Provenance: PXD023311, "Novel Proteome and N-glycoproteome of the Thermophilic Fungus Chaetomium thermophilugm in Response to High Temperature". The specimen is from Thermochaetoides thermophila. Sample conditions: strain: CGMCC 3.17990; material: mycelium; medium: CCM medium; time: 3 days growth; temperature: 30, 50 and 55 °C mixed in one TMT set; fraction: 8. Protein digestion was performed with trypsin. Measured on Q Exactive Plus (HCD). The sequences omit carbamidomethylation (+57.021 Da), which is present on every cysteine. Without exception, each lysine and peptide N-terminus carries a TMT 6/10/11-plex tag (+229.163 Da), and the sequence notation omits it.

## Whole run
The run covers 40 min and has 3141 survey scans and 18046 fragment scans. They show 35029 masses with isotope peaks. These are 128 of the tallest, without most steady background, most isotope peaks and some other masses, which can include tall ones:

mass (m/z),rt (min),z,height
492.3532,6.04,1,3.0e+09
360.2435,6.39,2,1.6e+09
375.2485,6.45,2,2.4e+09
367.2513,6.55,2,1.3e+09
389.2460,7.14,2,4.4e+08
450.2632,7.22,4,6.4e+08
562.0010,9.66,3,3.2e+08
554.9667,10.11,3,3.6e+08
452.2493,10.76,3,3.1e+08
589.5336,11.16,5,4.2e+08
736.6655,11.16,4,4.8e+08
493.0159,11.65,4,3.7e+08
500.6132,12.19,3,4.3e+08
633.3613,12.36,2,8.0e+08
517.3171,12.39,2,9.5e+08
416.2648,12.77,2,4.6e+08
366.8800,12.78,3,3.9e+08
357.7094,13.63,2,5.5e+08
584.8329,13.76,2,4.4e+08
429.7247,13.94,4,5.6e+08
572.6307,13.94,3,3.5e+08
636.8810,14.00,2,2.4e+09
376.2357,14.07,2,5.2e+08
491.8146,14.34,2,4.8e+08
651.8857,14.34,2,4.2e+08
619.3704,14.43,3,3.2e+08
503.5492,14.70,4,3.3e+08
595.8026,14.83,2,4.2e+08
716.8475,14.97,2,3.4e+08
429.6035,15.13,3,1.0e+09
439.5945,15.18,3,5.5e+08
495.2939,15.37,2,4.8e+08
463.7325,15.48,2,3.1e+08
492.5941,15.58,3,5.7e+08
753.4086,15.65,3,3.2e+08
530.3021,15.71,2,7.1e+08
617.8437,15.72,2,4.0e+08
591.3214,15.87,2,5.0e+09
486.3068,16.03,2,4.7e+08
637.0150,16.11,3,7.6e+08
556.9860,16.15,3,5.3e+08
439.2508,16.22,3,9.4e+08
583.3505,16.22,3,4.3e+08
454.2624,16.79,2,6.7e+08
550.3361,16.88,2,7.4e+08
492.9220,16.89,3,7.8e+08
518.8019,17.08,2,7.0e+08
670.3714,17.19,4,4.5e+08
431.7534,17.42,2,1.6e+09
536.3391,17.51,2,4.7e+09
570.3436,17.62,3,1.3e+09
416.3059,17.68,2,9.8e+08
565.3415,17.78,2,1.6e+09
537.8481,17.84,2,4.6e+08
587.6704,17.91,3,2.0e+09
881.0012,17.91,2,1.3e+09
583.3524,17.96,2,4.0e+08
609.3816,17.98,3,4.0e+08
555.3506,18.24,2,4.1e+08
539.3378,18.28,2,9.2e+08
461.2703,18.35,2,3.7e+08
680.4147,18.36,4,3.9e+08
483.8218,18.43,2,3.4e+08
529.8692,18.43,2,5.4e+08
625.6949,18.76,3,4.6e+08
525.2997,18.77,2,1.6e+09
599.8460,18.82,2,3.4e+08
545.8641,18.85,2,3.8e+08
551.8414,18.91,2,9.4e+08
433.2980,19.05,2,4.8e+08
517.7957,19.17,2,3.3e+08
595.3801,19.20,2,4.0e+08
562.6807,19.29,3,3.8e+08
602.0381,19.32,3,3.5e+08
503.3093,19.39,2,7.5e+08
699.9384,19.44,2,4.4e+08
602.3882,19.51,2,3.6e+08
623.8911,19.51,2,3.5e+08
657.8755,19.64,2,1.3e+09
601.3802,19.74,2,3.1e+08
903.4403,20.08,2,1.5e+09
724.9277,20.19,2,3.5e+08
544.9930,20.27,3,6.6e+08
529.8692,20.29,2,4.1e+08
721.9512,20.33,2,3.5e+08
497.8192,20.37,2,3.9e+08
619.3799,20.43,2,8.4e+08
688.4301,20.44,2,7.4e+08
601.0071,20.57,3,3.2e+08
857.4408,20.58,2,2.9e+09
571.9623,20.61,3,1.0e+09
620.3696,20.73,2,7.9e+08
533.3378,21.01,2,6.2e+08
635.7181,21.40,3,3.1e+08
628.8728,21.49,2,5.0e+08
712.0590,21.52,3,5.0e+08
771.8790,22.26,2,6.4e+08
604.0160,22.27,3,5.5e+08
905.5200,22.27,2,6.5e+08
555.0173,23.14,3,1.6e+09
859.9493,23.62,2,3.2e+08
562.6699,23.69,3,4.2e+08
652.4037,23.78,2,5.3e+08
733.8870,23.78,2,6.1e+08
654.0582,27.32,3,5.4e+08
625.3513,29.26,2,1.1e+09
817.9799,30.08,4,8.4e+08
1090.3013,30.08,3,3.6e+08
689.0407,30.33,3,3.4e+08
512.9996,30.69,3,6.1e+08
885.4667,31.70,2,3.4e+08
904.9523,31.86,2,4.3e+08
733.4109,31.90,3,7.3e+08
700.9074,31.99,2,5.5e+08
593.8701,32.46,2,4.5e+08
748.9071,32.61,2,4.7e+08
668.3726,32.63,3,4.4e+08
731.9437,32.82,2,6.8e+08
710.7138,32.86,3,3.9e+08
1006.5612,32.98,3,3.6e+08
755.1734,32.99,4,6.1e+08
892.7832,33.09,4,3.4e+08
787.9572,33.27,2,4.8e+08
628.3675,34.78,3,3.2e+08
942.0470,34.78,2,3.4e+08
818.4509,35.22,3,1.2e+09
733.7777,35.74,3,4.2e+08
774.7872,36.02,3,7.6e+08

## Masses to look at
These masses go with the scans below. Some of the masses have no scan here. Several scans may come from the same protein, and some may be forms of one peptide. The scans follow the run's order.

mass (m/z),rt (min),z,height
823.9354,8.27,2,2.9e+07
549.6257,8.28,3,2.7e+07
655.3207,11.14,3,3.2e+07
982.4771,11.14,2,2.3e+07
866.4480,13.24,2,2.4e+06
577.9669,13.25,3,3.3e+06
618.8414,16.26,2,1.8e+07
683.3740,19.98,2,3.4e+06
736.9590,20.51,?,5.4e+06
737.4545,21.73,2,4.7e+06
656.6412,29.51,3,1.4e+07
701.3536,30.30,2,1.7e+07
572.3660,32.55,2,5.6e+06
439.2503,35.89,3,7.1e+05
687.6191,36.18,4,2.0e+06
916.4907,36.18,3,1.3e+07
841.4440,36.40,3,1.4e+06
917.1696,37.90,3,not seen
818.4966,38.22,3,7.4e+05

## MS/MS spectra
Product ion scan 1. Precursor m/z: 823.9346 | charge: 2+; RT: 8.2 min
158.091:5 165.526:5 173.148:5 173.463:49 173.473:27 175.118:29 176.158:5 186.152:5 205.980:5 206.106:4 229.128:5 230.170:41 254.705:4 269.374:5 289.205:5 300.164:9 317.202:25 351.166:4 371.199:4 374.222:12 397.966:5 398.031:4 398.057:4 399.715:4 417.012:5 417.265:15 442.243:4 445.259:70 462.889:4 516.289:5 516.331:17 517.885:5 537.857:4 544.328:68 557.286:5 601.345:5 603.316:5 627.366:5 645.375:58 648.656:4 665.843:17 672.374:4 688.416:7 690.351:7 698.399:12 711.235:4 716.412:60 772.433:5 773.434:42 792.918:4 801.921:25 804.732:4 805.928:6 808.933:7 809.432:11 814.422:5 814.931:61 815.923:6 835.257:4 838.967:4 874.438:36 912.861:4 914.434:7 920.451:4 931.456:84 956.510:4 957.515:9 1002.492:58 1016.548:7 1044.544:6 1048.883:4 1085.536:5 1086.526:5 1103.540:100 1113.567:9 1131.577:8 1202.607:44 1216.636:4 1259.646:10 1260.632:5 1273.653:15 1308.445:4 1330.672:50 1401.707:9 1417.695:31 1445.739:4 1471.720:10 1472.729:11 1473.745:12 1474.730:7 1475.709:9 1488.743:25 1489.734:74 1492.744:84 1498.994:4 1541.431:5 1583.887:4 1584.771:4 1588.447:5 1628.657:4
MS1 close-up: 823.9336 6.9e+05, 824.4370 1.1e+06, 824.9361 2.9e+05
Peptide candidates: {"SGAVTAGPSSSQAAAR": "99%"}
Protein: DNA damage-inducible protein 1 (CTHT_0029630, G0S8E8, Chaetomium thermophilum)
Peak assignments: y12 (1103.540), y10 (931.456), b3 (445.259), b4 (544.328), prec-H2O++ (814.931), b6 (716.412), b5 (645.375), y11 (1002.492), b13 (1330.672), y13 (1202.607), b7 (773.434), whole tag (230.170), y9 (874.438), y1 (175.118), b1 (317.202), y15++ (665.843), a4 (516.331), a3 (417.265), y14 (1273.653), b2 (374.222), b6-H2O (698.399), b12 (1259.646), b9 (957.515), b14 (1401.707), b11-H2O (1113.567), y3-NH3 (300.164), b11 (1131.577), y7 (690.351), a10 (1016.548), a6 (688.416), y10-NH3 (914.434), b10 (1044.544), y12-H2O (1085.536), y6 (603.316), y5 (516.289), y2-NH3 (229.128), b5-H2O (627.366), y1-NH3 (158.091), y12-NH3 (1086.526), a1 (289.205), y4-NH3 (371.199)

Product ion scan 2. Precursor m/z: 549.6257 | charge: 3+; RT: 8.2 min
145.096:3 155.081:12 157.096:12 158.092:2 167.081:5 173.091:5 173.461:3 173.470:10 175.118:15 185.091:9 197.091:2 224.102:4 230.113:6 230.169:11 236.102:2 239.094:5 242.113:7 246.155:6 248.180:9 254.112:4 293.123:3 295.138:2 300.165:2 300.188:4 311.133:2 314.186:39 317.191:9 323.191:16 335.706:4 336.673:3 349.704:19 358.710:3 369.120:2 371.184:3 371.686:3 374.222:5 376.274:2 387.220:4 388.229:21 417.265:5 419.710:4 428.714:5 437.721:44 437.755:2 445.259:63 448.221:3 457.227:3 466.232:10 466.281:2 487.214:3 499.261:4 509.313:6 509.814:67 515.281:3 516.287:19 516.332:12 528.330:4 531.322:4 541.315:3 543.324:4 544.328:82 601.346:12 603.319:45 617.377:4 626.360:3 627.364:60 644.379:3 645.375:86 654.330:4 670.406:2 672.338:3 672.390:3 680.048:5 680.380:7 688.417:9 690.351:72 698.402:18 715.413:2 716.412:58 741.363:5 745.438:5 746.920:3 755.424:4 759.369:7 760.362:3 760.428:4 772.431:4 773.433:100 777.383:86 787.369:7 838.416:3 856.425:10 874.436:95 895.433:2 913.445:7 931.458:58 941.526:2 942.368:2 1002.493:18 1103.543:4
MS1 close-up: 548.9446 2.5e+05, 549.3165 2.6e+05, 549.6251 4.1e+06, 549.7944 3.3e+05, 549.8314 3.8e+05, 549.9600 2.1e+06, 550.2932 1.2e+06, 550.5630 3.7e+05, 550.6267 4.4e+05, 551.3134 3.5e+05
The same neutral mass as scan 1, in a different charge state and at about the same time. Shared peaks include scan 1's y1, y5, y6, y7, y9, y10, y11 and y12.
Peptide candidates: {"SGAVTAGPSSSQAAAR": "99%"}
Protein: DNA damage-inducible protein 1 (CTHT_0029630, G0S8E8, Chaetomium thermophilum)
Peak assignments: b7 (773.433), y9 (874.436), y8 (777.383), b5 (645.375), b4 (544.328), y7 (690.351), b3 (445.259), b5-H2O (627.364), b6 (716.412), y10 (931.458), y6 (603.319), y9++ (437.721), y4 (388.229), y5 (516.287), y11 (1002.493), b6-H2O (698.402), y1 (175.118), a4 (516.332), int. GP (155.081), int. PS-CO (157.096), whole tag (230.169), y9-H2O (856.425), y10++ (466.232), int. PS (185.091), a6 (688.417), y3 (317.191), y10-H2O (913.445), int. GPS (242.113), y8-H2O (759.369), y2 (246.155), int. TAG (230.113), a3 (417.265), int. PS-H2O (167.081), y9-H2O++ (428.714), b2 (374.222), int. TA (173.091), a7 (745.438), b7-H2O (755.424), y5-NH3 (499.261), int. GPS-H2O (224.102), a5 (617.377), y12 (1103.543), y8-NH3 (760.362), y7-H2O++ (336.673), int. TA-CO (145.096), y7-H2O (672.338), int. PSSSQ (487.214), y10-H2O++ (457.227), y3-NH3 (300.165), y1-NH3 (158.092)

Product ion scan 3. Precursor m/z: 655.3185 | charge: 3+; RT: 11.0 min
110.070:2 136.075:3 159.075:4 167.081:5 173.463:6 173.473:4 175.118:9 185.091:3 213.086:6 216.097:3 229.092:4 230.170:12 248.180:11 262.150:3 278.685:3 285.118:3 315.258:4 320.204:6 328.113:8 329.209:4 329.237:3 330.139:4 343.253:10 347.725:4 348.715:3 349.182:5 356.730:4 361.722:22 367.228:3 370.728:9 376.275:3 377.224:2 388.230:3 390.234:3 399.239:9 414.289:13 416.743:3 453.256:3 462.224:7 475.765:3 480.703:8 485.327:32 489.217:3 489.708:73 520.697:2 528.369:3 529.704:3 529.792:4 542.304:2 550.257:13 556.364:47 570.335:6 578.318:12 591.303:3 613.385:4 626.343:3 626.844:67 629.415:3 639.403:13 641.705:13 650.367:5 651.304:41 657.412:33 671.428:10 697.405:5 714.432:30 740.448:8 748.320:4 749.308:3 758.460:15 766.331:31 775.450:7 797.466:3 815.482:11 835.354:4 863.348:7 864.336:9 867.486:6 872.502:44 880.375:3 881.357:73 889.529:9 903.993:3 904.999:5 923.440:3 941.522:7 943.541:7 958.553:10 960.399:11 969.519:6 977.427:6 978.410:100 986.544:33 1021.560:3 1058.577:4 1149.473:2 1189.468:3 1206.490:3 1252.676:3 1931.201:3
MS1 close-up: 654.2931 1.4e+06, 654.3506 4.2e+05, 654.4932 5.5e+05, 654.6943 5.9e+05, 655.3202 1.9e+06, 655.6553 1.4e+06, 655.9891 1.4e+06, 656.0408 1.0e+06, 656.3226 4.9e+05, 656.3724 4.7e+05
Peptide candidates: {"IAAATTGGNPN[Deamidated]DTSNSSR": "99%"}
Protein: 3-hydroxybutyryl-CoA dehydrogenase-like protein (CTHT_0029120, G0S824, Chaetomium thermophilum)
Peak assignments: y9 (978.410), y8 (881.357), y9++ (489.708), b4 (556.364), b8 (872.502), y6 (651.304), b5 (657.412), b9 (986.544), b3 (485.327), y7 (766.331), b6 (758.460), b5-H2O (639.403), y5 (550.257), b2 (414.289), whole tag (230.170), y9-H2O (960.399), b7 (815.482), a9 (958.553), b1 (343.253), y8-NH3 (864.336), y1 (175.118), y9-H2O++ (480.703), int. PN[Deamidated]D (328.113), b6-H2O (740.448), y8-H2O (863.348), b9-NH3 (969.519), int. PN[Deamidated] (213.086), y3 (349.182), int. GGN (229.092), y7-H2O (748.320), int. TG (159.075), a1 (315.258), int. TGGN (330.139), y2 (262.150), y12 (1206.490), a5 (629.415), a4 (528.369), int. PN[Deamidated]-CO (185.091), int. TGG (216.097), b7-H2O (797.466), y12-NH3 (1189.468), y7-NH3 (749.308), y11 (1149.473)

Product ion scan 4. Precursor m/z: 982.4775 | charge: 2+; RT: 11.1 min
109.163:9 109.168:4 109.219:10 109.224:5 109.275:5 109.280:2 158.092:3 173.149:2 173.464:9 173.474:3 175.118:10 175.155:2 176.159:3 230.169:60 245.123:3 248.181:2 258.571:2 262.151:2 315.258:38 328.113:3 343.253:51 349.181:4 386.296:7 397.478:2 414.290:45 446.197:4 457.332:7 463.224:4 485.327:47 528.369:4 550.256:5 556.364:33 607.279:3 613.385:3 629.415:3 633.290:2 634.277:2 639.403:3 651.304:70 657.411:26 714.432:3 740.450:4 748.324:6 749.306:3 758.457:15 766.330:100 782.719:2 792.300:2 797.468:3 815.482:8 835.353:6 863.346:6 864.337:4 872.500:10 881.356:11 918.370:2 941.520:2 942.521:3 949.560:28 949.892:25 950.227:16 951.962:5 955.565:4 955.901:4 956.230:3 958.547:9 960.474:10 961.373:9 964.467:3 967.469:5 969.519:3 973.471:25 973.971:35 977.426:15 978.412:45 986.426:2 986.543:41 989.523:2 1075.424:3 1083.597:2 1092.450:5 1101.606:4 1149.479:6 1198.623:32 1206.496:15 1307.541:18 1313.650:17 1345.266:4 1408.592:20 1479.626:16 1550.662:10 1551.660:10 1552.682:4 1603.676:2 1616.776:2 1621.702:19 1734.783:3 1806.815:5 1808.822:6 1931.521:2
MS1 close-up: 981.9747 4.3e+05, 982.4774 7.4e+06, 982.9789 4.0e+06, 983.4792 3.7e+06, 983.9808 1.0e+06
The same neutral mass as scan 3, at another charge and at about the same time. Recurring here: that scan's y3, y5, y6, y7, y8, y9, y11 and y12.
Peptide candidates: {"IAAATTGGNPN[Deamidated]DTSNSSR": "99%"}
Protein: 3-hydroxybutyryl-CoA dehydrogenase-like protein (CTHT_0029120, G0S824, Chaetomium thermophilum)
Peak assignments: y7 (766.330), y6 (651.304), whole tag (230.169), b1 (343.253), b3 (485.327), b2 (414.290), y9 (978.412), b9 (986.543), a1 (315.258), prec-NH3++ (973.971), b4 (556.364), b11 (1198.623), b5 (657.411), prec-H2O++ (973.471), y14 (1408.592), y17 (1621.702), y13 (1307.541), b12 (1313.650), y15 (1479.626), y12 (1206.496), b6 (758.457), y8 (881.356), y16 M+1 (1551.660), b8 (872.500), y1 (175.118), y16 (1550.662), a9 (958.547), b7 (815.482), a2 (386.296), a3 (457.332), y11 (1149.479), y7-H2O (748.324), y8-H2O (863.346), y10 (1092.450), y5 (550.256), y3 (349.181), y4 (463.224), a4 (528.369), y8-NH3 (864.337), b6-H2O (740.450), y4-NH3 (446.197), y7-NH3 (749.306), b5-H2O (639.403), b9-NH3 (969.519), int. PN[Deamidated]D (328.113), y2-NH3 (245.123), b7-H2O (797.468), y1-NH3 (158.092), a5 (629.415), y10-NH3 (1075.424), y6-H2O (633.290), y6-NH3 (634.277), b10 (1083.597), y2 (262.151), y17-H2O (1603.676)

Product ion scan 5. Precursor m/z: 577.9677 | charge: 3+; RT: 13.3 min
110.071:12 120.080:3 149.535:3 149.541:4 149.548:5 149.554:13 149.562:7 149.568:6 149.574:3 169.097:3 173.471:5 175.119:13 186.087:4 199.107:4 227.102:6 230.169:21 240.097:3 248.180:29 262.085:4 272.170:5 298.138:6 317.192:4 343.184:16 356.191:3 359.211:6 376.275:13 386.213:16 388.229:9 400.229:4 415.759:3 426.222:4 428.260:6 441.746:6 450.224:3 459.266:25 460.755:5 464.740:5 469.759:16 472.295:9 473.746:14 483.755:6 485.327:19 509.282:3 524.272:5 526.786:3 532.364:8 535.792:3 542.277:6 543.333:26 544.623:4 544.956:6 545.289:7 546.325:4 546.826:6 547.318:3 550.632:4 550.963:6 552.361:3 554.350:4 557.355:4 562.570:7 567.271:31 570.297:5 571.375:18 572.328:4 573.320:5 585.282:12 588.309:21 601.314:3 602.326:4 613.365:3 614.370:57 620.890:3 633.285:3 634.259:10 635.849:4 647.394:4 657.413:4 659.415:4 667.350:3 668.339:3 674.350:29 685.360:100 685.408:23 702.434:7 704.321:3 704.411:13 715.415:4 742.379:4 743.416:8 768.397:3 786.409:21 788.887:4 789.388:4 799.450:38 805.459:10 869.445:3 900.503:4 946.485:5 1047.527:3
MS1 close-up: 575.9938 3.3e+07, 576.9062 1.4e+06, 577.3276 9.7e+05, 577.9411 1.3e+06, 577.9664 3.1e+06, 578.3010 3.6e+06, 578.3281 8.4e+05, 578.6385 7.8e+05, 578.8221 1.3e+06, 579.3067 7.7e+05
Peptide candidates: {"ELAAANM[Oxidation]TPEAAAAR": "99%"}
Protein: Elongation factor G, mitochondrial (MEF1, G0SBX5, Chaetomium thermophilum)
Peak assignments: y7 (685.360), b4 (614.370), b6 (799.450), b3 (543.333), y5 (459.266), b5 (685.408), y6 (588.309), y8 (786.409), whole tag (230.169), y7++ (343.184), y1 (175.119), y4 (388.229), b2 (472.295), b1 (359.211), int. PE (227.102), int. PEA (298.138), y6-H2O (570.297), b7 (946.485), int. TP (199.107), a5 (657.413), int. AN (186.087), int. NM[Oxidation] (262.085), y3 (317.192), b8 (1047.527), y7-H2O (667.350), y9-CH4SO (869.445), y7-NH3 (668.339), y8-H2O (768.397)

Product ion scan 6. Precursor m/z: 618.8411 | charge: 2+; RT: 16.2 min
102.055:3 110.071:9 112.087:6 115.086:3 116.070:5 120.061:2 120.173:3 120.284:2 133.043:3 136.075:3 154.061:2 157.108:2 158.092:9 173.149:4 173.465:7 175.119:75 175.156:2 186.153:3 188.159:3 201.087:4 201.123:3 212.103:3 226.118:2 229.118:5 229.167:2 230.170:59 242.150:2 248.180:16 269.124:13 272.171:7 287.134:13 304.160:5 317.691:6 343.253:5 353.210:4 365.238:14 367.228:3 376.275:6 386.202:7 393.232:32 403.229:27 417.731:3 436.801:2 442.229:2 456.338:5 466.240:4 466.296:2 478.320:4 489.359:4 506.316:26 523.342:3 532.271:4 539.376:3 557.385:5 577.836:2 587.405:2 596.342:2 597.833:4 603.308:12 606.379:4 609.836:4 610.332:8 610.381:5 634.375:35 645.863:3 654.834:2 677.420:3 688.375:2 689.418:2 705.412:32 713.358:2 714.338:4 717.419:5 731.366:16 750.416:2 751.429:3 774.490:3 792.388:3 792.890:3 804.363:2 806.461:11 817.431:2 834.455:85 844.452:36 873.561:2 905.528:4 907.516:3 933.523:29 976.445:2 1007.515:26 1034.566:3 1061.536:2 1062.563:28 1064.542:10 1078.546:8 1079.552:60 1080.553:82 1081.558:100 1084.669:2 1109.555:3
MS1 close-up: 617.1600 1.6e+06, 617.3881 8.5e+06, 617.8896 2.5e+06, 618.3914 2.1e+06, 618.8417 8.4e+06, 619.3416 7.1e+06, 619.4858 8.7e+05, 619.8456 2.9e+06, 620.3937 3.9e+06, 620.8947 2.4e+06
Peptide candidates: {"YLQAEVER": "99%"}
Protein: Small ribosomal subunit protein uS5m (CTHT_0005690, G0RY75, Chaetomium thermophilum)
Peak assignments: b5 (834.455), y1 (175.119), whole tag (230.170), y7 (844.452), b3 (634.375), b1 (393.232), b4 (705.412), b6 (933.523), b7 (1062.563), y3 (403.229), b2 (506.316), y6 (731.366), a1 (365.238), y2-NH3 (287.134), y5 (603.308), a5 (806.461), y1-NH3 (158.092), prec-NH3++ (610.332), y3-NH3 (386.202), immonium R-NH3 (112.087), int. EV (229.118), y2 (304.160), a2 (478.320), a6 (905.528), y4 (532.271), prec-H2O++ (609.836), int. AE (201.087), a3 (606.379), y6-NH3 (714.338), immonium Y (136.075), a4 (677.420), immonium E (102.055), a7 (1034.566), int. EV-CO (201.123), y6-H2O (713.358), int. LQ (242.150), y1-H2O (157.108), b5-NH3 (817.431), int. LQAE (442.229)

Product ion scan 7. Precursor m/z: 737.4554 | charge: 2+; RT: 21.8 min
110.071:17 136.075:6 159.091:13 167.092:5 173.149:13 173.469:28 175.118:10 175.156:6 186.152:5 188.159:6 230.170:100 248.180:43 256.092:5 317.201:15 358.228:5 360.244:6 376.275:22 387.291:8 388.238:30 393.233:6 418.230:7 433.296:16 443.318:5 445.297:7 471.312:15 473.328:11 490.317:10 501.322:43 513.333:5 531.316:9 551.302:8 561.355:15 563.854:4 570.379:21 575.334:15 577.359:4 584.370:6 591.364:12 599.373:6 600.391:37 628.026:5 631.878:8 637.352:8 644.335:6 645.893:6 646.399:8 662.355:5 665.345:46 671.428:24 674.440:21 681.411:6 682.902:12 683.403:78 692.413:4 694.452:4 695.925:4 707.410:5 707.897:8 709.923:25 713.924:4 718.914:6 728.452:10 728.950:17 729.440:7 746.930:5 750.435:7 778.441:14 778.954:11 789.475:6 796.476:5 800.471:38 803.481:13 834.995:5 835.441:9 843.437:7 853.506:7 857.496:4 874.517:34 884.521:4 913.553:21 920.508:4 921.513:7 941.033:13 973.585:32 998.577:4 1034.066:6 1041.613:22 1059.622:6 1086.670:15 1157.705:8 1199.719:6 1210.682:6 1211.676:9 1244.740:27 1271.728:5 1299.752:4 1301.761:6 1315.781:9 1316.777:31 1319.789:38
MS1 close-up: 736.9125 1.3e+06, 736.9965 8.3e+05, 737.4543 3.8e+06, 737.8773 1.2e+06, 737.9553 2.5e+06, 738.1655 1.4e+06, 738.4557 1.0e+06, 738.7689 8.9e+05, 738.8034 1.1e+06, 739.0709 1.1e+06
Peptide candidates: no confident match

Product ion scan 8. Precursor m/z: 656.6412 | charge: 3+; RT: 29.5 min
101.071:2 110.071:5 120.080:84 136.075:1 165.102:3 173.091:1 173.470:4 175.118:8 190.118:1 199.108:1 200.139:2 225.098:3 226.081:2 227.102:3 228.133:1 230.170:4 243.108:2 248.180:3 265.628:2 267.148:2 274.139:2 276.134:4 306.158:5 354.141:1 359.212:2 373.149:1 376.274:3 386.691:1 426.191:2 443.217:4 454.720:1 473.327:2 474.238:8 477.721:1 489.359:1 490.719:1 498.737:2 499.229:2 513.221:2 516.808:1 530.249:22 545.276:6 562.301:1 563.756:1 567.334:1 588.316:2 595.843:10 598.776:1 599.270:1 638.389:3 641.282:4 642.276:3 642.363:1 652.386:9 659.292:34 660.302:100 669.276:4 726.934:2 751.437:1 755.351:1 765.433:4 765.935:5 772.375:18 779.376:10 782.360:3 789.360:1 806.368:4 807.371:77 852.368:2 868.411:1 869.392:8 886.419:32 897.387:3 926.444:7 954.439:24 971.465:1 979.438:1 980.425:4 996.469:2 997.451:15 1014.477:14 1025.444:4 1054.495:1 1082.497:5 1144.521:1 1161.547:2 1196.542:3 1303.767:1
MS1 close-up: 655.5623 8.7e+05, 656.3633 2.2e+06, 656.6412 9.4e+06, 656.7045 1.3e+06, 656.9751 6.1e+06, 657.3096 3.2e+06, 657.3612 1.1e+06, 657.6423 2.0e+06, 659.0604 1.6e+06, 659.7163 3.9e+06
Peptide candidates: {"EDADFFQNLESHMR": "99%"}
Protein: Pre-mRNA-splicing factor RSE1 (CTHT_0024090, G0S5A2, Chaetomium thermophilum)
Peak assignments: b4 (660.302), immonium F (120.080), b5 (807.371), y5 (659.292), y7 (886.419), b6 (954.439), y4 (530.249), y6 (772.375), y8-NH3 (997.451), y8 (1014.477), a5 (779.376), b2 (474.238), y7-NH3 (869.392), y1 (175.118), a6 (926.444), b3 (545.276), b7 (1082.497), y2 (306.158), immonium H (110.071), y3 (443.217), int. FQ (276.134), y5-H2O (641.282), whole tag (230.170), b8 (1196.542), int. SH (225.098), y9 (1161.547), y8-NH3++ (499.229), y3-NH3 (426.191), y8-H2O++ (498.737), y4-NH3 (513.221), immonium Q (101.071), int. QN (243.108), b1 (359.212), int. NL-CO (200.139), y8-H2O (996.469), y4++ (265.628), int. ESH (354.141), y6++ (386.691), y9-NH3 (1144.521), b5-H2O (789.360), int. NL (228.133), y6-NH3 (755.351), y7-H2O (868.411), a7 (1054.495)

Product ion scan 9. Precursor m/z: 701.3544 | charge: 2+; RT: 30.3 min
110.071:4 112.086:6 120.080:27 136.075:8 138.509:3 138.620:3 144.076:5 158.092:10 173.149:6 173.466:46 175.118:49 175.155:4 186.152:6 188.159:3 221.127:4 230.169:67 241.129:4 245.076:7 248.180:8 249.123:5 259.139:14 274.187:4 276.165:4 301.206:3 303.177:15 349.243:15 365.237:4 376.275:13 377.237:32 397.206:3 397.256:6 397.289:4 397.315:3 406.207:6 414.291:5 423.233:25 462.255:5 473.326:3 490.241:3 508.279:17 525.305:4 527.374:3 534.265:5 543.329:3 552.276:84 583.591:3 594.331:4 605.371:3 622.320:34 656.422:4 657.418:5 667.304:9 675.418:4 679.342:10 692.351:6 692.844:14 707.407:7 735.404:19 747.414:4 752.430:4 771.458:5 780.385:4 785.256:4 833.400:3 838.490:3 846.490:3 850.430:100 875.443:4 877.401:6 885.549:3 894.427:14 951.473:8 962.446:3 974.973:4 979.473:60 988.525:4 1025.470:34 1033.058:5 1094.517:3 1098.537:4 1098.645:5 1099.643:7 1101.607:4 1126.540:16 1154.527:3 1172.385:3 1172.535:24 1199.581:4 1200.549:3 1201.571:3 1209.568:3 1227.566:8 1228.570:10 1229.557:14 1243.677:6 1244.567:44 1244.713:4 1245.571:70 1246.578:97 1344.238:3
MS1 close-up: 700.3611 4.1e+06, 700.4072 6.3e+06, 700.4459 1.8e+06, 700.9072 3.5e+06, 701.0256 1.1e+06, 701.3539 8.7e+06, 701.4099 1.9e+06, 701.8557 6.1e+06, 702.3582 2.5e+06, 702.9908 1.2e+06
Peptide candidates: {"FMNLDEFTR": "99%"}
Protein: Small ribosomal subunit protein uS5m (CTHT_0005690, G0RY75, Chaetomium thermophilum)
Peak assignments: b5 (850.430), y4 (552.276), whole tag (230.169), b6 (979.473), y1 (175.118), y8 (1025.470), b3 (622.320), b1 (377.237), immonium F (120.080), y3 (423.233), b4 (735.404), b2 (508.279), b7 (1126.540), a1 (349.243), prec-NH3++ (692.844), y2-NH3 (259.139), y7 (894.427), y1-NH3 (158.092), y5 (667.304), a6 (951.473), a4 (707.407), int. DE (245.076), y3-NH3 (406.207), prec-H2O++ (692.351), y7-NH3 (877.401), immonium R-NH3 (112.086), y4-H2O (534.265), int. FT (249.123), y2 (276.165), int. FT-CO (221.127), y6 (780.385), a3 (594.331), b6-NH3 (962.446), b5-NH3 (833.400), b8-H2O (1209.568)

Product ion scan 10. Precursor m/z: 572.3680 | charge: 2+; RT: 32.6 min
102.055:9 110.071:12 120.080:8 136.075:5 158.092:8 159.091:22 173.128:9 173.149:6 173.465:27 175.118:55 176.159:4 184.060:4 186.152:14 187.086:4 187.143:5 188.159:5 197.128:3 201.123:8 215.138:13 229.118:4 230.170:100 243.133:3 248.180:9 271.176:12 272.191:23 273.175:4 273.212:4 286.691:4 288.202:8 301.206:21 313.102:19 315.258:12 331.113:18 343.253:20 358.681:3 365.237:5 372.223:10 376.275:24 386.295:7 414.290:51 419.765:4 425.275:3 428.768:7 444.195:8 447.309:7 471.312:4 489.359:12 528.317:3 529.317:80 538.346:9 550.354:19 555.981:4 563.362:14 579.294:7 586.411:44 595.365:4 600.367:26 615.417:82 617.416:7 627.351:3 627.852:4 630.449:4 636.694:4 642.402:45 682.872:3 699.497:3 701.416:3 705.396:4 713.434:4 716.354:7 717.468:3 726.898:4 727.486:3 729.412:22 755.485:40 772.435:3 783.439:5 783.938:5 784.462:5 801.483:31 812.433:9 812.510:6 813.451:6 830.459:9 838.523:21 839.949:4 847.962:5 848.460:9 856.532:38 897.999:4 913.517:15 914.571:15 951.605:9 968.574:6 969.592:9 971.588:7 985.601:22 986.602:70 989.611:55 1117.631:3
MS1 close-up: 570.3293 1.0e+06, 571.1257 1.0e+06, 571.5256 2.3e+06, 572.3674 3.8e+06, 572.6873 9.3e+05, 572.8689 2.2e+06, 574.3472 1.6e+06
Peptide candidates: {"LADLLTLR": "95%"}
Protein: Uncharacterized protein (CTHT_0061880, G0SFF7, Chaetomium thermophilum)
Peak assignments: whole tag (230.170), y5 (615.417), b3 (529.317), y1 (175.118), b2 (414.290), b4 (642.402), b5 (755.485), b6 (856.532), y7 (801.483), b6-H2O (838.523), b1 (343.253), prec-H2O++ (563.362), a1 (315.258), y2-NH3 (271.176), y3-NH3 (372.223), b7-H2O (951.605), y1-NH3 (158.092), y2 (288.202), a2 (386.295), y7-NH3 (784.462), a5 (727.486)

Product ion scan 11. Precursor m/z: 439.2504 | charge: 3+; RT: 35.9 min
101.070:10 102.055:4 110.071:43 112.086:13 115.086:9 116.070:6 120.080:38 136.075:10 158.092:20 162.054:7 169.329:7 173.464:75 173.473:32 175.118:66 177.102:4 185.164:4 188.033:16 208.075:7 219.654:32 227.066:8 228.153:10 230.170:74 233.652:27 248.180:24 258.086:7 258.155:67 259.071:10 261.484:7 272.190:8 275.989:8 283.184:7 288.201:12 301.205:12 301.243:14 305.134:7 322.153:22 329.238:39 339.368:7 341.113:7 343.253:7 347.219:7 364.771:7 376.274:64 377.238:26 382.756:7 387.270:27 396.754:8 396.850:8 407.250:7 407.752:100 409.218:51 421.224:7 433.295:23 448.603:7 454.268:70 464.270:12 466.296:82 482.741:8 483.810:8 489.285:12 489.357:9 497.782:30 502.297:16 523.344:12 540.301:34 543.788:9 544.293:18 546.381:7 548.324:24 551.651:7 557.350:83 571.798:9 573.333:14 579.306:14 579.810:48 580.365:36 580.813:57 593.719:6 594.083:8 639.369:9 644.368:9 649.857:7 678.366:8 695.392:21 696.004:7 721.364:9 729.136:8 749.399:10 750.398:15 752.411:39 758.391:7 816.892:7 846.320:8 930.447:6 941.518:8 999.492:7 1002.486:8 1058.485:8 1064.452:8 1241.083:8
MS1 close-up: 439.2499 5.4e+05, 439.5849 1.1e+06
Peptide candidates: unidentified

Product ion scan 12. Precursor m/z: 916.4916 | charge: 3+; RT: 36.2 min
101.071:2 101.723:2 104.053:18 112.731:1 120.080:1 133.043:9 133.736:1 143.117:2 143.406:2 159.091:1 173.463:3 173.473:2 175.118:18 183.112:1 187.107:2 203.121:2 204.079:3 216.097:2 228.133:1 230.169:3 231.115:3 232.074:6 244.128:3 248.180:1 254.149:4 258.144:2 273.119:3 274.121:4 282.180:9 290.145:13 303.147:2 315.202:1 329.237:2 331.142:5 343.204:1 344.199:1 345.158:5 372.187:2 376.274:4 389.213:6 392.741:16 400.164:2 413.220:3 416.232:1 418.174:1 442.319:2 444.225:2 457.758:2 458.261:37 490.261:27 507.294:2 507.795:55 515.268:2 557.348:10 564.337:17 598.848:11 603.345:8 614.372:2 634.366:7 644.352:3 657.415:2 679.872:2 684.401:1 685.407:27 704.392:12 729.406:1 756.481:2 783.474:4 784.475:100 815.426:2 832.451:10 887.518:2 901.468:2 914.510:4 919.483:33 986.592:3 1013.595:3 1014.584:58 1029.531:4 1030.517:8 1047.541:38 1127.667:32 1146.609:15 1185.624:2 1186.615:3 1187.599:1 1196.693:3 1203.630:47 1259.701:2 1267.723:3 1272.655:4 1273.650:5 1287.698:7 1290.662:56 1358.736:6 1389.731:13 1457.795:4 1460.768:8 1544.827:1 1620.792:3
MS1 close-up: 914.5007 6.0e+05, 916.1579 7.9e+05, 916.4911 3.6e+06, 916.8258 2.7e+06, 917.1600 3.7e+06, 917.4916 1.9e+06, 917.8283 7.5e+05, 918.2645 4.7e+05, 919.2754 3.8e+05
Peptide candidates: {"VLDGAVMVLCAVSGVQSQTITVDR": "99%"}
Protein: Elongation factor G, mitochondrial (MEF1, G0SBX5, Chaetomium thermophilum)
Peak assignments: b6 (784.475), b8 (1014.584), y12 (1290.662), y11 (1203.630), y9 (1047.541), y8 (919.483), b9 (1127.667), b5 (685.407), y4 (490.261), immonium M (104.053), y1 (175.118), y10 (1146.609), y2 (290.145), y13 (1389.731), y6 (704.392), y7 (832.451), b3 (557.348), immonium C(cam) (133.043), y9-NH3 (1030.517), y5 (603.345), y14 (1460.768), b10 (1287.698), y3 (389.213), b11 (1358.736), int. CA (232.074), int. CAV (331.142), int. LCA (345.158), y12-H2O M+1 (1273.650), y12-H2O (1272.655), y9-H2O (1029.531), int. LC (274.121), b12 (1457.795), y15 (1620.792), int. VM (231.115), y11-NH3 (1186.615), int. VSG (244.128), whole tag (230.169), y2-NH3 (273.119), int. CA-CO (204.079), a8 (986.592), int. VM-CO (203.121), y3-NH3 (372.187), a6 (756.481), b4 (614.372), b2 (442.319), int. VLCA (444.225), b1 (329.237), a5 (657.415), y8-H2O (901.468), y11-H2O (1185.624), int. AVS (258.144), y7-NH3 (815.426), int. QS (216.097), y9-H2O++ (515.268), a10 (1259.701), int. VS (187.107), immonium Q (101.071), int. CAVS (418.174), int. MVL (344.199), int. VQ (228.133), b13 (1544.827)

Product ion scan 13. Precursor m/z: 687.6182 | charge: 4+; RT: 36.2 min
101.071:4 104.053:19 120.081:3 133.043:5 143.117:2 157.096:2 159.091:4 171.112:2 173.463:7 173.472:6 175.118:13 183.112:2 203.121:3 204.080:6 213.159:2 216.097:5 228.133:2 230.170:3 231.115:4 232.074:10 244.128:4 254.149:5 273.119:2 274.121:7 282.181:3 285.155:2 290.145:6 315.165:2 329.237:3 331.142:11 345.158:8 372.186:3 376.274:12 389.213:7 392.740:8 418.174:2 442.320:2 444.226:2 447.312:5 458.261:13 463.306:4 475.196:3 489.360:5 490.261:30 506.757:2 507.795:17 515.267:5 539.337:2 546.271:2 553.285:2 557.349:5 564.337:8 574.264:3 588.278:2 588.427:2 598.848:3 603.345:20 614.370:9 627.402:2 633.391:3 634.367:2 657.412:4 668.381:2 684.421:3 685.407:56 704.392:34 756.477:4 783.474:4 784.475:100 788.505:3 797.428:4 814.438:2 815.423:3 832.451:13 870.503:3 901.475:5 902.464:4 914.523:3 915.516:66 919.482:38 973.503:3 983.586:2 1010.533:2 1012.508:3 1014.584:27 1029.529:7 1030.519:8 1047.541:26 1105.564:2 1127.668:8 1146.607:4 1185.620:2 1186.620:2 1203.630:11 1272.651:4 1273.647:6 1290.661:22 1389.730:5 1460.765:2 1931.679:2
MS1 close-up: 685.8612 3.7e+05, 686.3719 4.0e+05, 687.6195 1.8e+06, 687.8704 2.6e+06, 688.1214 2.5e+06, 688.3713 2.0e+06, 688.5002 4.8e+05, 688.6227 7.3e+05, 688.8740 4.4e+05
The same neutral mass as scan 12, at another charge and at about the same time. The peaks in common include that scan's y7, y8, y9, y10, y11, y12, y13 and y14.
Peptide candidates: {"VLDGAVMVLCAVSGVQSQTITVDR": "99%"}
Protein: Elongation factor G, mitochondrial (MEF1, G0SBX5, Chaetomium thermophilum)
Peak assignments: b6 (784.475), b7 (915.516), b5 (685.407), y8 (919.482), y6 (704.392), y4 (490.261), b8 (1014.584), y9 (1047.541), y12 (1290.661), y5 (603.345), immonium M (104.053), y1 (175.118), y7 (832.451), y11 (1203.630), int. CAV (331.142), int. CA (232.074), b4 (614.370), y9-NH3 (1030.519), int. LCA (345.158), b9 (1127.668), int. LC (274.121), y3 (389.213), y9-H2O (1029.529), y2 (290.145), y12-H2O M+1 (1273.647), int. CA-CO (204.080), b3 (557.349), immonium C(cam) (133.043), y9-H2O++ (515.267), y13 (1389.730), y8-H2O (901.475), int. QS (216.097), int. VSG (244.128), a5 (657.412), immonium Q (101.071), y12-H2O (1272.651), y10 (1146.607), y8-NH3 (902.464), int. VM (231.115), a6 (756.477), y7-NH3 (815.423), int. VM-CO (203.121), whole tag (230.170), b1 (329.237), y3-NH3 (372.186), y7-H2O (814.438), b3-H2O (539.337), y14 (1460.765), y11-H2O M+1 (1186.620), y11-H2O (1185.620), int. VL (213.159), int. CAVS (418.174), y2-NH3 (273.119), int. GVQ (285.155), int. VQS (315.165), int. AV-CO (143.117), int. VQ (228.133), int. GV (157.096), int. AV (171.112), int. VLCA (444.226), b2 (442.320)

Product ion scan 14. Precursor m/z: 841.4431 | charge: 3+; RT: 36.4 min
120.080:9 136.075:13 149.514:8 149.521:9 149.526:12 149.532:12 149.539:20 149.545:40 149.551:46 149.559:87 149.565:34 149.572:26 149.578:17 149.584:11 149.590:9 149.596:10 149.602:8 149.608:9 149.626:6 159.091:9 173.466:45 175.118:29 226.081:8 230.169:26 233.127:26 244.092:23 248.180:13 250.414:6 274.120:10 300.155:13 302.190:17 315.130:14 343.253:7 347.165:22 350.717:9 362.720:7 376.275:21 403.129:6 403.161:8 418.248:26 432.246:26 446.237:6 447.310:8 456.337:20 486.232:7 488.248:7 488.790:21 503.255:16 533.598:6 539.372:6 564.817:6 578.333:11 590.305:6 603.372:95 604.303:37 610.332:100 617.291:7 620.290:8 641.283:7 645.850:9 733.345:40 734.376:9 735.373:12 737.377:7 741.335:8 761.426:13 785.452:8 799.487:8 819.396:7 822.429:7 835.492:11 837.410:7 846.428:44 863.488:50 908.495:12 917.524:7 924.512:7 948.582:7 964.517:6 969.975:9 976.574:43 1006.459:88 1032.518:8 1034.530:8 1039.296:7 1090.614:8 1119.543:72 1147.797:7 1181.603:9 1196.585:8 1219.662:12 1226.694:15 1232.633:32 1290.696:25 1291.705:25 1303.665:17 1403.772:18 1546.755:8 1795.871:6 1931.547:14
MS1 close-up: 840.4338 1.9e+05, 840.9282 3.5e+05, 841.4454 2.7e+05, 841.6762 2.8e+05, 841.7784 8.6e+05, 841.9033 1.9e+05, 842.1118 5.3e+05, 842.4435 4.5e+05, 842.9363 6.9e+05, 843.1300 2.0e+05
Peptide candidates: {"ILM[Oxidation]PYINEAIICLETGVGDR": "99%"}
Protein: 3-hydroxybutyryl-CoA dehydrogenase-like protein (CTHT_0029120, G0S824, Chaetomium thermophilum)
Peak assignments: b3 (603.372), y9 (1006.459), y10 (1119.543), b5 (863.488), y8 (846.428), b6 (976.574), y7 (733.345), y6 (604.303), y11 (1232.633), y1 (175.118), whole tag (230.169), b9 M+1 (1291.705), b9 (1290.696), y3 (347.165), b2 (456.337), b10 (1403.772), y12 (1303.665), y5 (503.255), b9-CH4SO (1226.694), int. NEA (315.130), immonium Y (136.075), b8 (1219.662), a5 (835.492), int. CLE (403.161), b5-CH4SO (799.487), b7 (1090.614), y14 (1546.755), b1 (343.253), y5-NH3 (486.232), int. PYIN (488.248), a6 (948.582), int. PYINE (617.291), b3-CH4SO (539.372), y4 (446.237)

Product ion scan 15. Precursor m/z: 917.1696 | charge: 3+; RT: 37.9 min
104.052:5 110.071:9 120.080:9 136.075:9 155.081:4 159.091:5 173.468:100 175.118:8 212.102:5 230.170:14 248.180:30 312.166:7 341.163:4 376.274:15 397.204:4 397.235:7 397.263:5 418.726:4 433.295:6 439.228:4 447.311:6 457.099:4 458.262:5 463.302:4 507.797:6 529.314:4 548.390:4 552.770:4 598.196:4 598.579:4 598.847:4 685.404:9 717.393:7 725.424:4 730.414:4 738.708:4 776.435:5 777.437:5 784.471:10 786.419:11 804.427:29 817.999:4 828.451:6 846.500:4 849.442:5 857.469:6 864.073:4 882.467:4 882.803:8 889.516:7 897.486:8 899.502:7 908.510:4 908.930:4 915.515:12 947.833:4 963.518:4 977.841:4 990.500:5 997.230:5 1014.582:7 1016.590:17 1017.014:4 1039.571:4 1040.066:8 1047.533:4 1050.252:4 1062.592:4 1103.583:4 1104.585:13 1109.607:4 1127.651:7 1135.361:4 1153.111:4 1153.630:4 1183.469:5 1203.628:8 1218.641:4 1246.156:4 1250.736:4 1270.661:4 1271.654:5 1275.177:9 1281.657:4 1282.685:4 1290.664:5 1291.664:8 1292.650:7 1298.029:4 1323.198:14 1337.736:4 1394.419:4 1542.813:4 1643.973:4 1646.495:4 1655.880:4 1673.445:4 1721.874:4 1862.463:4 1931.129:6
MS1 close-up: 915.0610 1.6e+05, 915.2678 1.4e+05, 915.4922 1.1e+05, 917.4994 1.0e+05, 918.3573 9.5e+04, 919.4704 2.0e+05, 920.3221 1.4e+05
Peptide candidates: {"VLDGAVMVLCAVSGVQSQTITVDR at M+2": "85%"}
Protein: Elongation factor G, mitochondrial (MEF1, G0SBX5, Chaetomium thermophilum)
Peak assignments: whole tag (230.170), b7 (915.515), b6 (784.471), b5 (685.404), y1 (175.118), y12 M+1 (1291.664), y11 (1203.628), b9 (1127.651), b8 (1014.582), y12 (1290.664), immonium M (104.052), y9 (1047.533)

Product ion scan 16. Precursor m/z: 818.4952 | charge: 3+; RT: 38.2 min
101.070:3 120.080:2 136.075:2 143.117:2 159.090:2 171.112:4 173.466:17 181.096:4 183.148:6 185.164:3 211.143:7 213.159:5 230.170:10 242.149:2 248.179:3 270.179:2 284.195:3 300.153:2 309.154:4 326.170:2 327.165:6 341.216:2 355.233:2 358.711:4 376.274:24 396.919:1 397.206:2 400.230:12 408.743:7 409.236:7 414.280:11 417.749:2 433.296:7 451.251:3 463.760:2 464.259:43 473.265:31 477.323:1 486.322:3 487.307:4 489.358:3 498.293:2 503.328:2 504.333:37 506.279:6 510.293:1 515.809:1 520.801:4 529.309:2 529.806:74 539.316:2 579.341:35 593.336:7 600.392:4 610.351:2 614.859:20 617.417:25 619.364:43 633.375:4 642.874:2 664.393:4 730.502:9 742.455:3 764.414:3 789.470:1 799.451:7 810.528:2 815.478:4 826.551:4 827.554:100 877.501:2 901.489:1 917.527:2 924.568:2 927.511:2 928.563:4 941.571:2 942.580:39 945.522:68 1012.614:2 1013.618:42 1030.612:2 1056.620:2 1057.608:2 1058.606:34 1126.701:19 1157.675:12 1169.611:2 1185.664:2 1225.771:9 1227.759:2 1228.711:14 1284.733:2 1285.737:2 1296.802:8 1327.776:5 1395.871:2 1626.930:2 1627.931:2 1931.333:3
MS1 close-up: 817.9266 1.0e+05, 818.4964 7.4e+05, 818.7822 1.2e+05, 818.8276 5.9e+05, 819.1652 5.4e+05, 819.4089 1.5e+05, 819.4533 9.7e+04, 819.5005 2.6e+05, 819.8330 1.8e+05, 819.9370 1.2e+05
Peptide candidates: {"FELPTQLVAVLADPLLQK": "99%"}
Protein: Uncharacterized protein (CTHT_0061880, G0SFF7, Chaetomium thermophilum)
Peak assignments: y5 (827.554), b6 (945.522), b3 (619.364), y7 (1013.618), y6 (942.580), y2 (504.333), b7 (1058.606), y3 (617.417), y1 (376.274), y8 (1126.701), b9 (1228.711), b8 (1157.675), y5++ (414.280), whole tag (230.170), y9 (1225.771), y4 (730.502), y10 (1296.802), b5-H2O (799.451), int. LP (211.143), b2 (506.279), int. PTQ (327.165), int. LP-CO (183.148), b10 (1327.776), int. LV (213.159), y2-NH3 (487.307), int. VA (171.112), int. PTQ-H2O (309.154), y3-NH3 (600.392), immonium Q (101.070), int. LVA (284.195), y2-H2O (486.322), int. LV-CO (185.164), b6-H2O (927.511), a6 (917.527), y5-NH3 (810.528), int. QL (242.149), int. DPL (326.170), int. LAD (300.153), y11 (1395.871), int. VAV (270.179), immonium F (120.080), int. VA-CO (143.117), b13 M+1 (1627.931), int. QLV (341.216), int. LADP (397.206), y6-H2O (924.568), y17-NH3++ (1030.612), int. LLQ (355.233), int. PTQLV (539.316), b13 (1626.930), int. PTQLVA (610.351)

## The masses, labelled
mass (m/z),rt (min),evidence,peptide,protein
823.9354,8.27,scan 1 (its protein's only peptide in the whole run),SGAVTAGPSSSQAAAR,DNA damage-inducible protein 1 (G0S8E8) (rests on one peptide)
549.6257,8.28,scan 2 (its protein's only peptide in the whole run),SGAVTAGPSSSQAAAR,DNA damage-inducible protein 1 (G0S8E8) (rests on one peptide)
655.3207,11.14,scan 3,IAAATTGGNPN[Deamidated]DTSNSSR,3-hydroxybutyryl-CoA dehydrogenase-like protein (G0S824)
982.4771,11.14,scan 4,IAAATTGGNPN[Deamidated]DTSNSSR,3-hydroxybutyryl-CoA dehydrogenase-like protein (G0S824)
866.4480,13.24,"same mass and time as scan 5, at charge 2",ELAAANM[Oxidation]TPEAAAAR,MEF1
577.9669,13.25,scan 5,ELAAANM[Oxidation]TPEAAAAR,MEF1
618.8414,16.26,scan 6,YLQAEVER,Small ribosomal subunit protein uS5m (G0RY75)
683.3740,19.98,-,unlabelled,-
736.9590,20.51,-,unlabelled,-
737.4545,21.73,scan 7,unlabelled,-
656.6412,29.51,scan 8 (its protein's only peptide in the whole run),EDADFFQNLESHMR,Pre-mRNA-splicing factor RSE1 (G0S5A2) (rests on one peptide)
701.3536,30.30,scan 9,FMNLDEFTR,Small ribosomal subunit protein uS5m (G0RY75)
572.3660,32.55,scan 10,LADLLTLR,Uncharacterized protein (G0SFF7)
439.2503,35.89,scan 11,unlabelled,-
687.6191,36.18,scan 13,VLDGAVMVLCAVSGVQSQTITVDR,MEF1
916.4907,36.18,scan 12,VLDGAVMVLCAVSGVQSQTITVDR,MEF1
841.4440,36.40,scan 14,ILM[Oxidation]PYINEAIICLETGVGDR,3-hydroxybutyryl-CoA dehydrogenase-like protein (G0S824)
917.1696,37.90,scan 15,VLDGAVMVLCAVSGVQSQTITVDR at M+2,MEF1
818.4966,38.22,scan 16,FELPTQLVAVLADPLLQK,Uncharacterized protein (G0SFF7)

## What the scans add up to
- Scans 3, 4 and 14: 2 peptides of 3-hydroxybutyryl-CoA dehydrogenase-like protein (CTHT_0029120, G0S824, Chaetomium thermophilum). These scans cover residues 153-170 and 227-246 of its 318 residues.
- Scans 5, 12, 13 and 15: 2 peptides of Elongation factor G, mitochondrial (MEF1, G0SBX5, Chaetomium thermophilum). These scans cover residues 571-585 and 692-715 of its 1292 residues.
- Scans 6 and 9: 2 peptides of Small ribosomal subunit protein uS5m (CTHT_0005690, G0RY75, Chaetomium thermophilum). These scans cover residues 173-181 and 233-240 of its 490 residues.
- Scans 10 and 16: 2 peptides of Uncharacterized protein (CTHT_0061880, G0SFF7, Chaetomium thermophilum). These scans cover residues 55-62 and 286-303 of its 683 residues.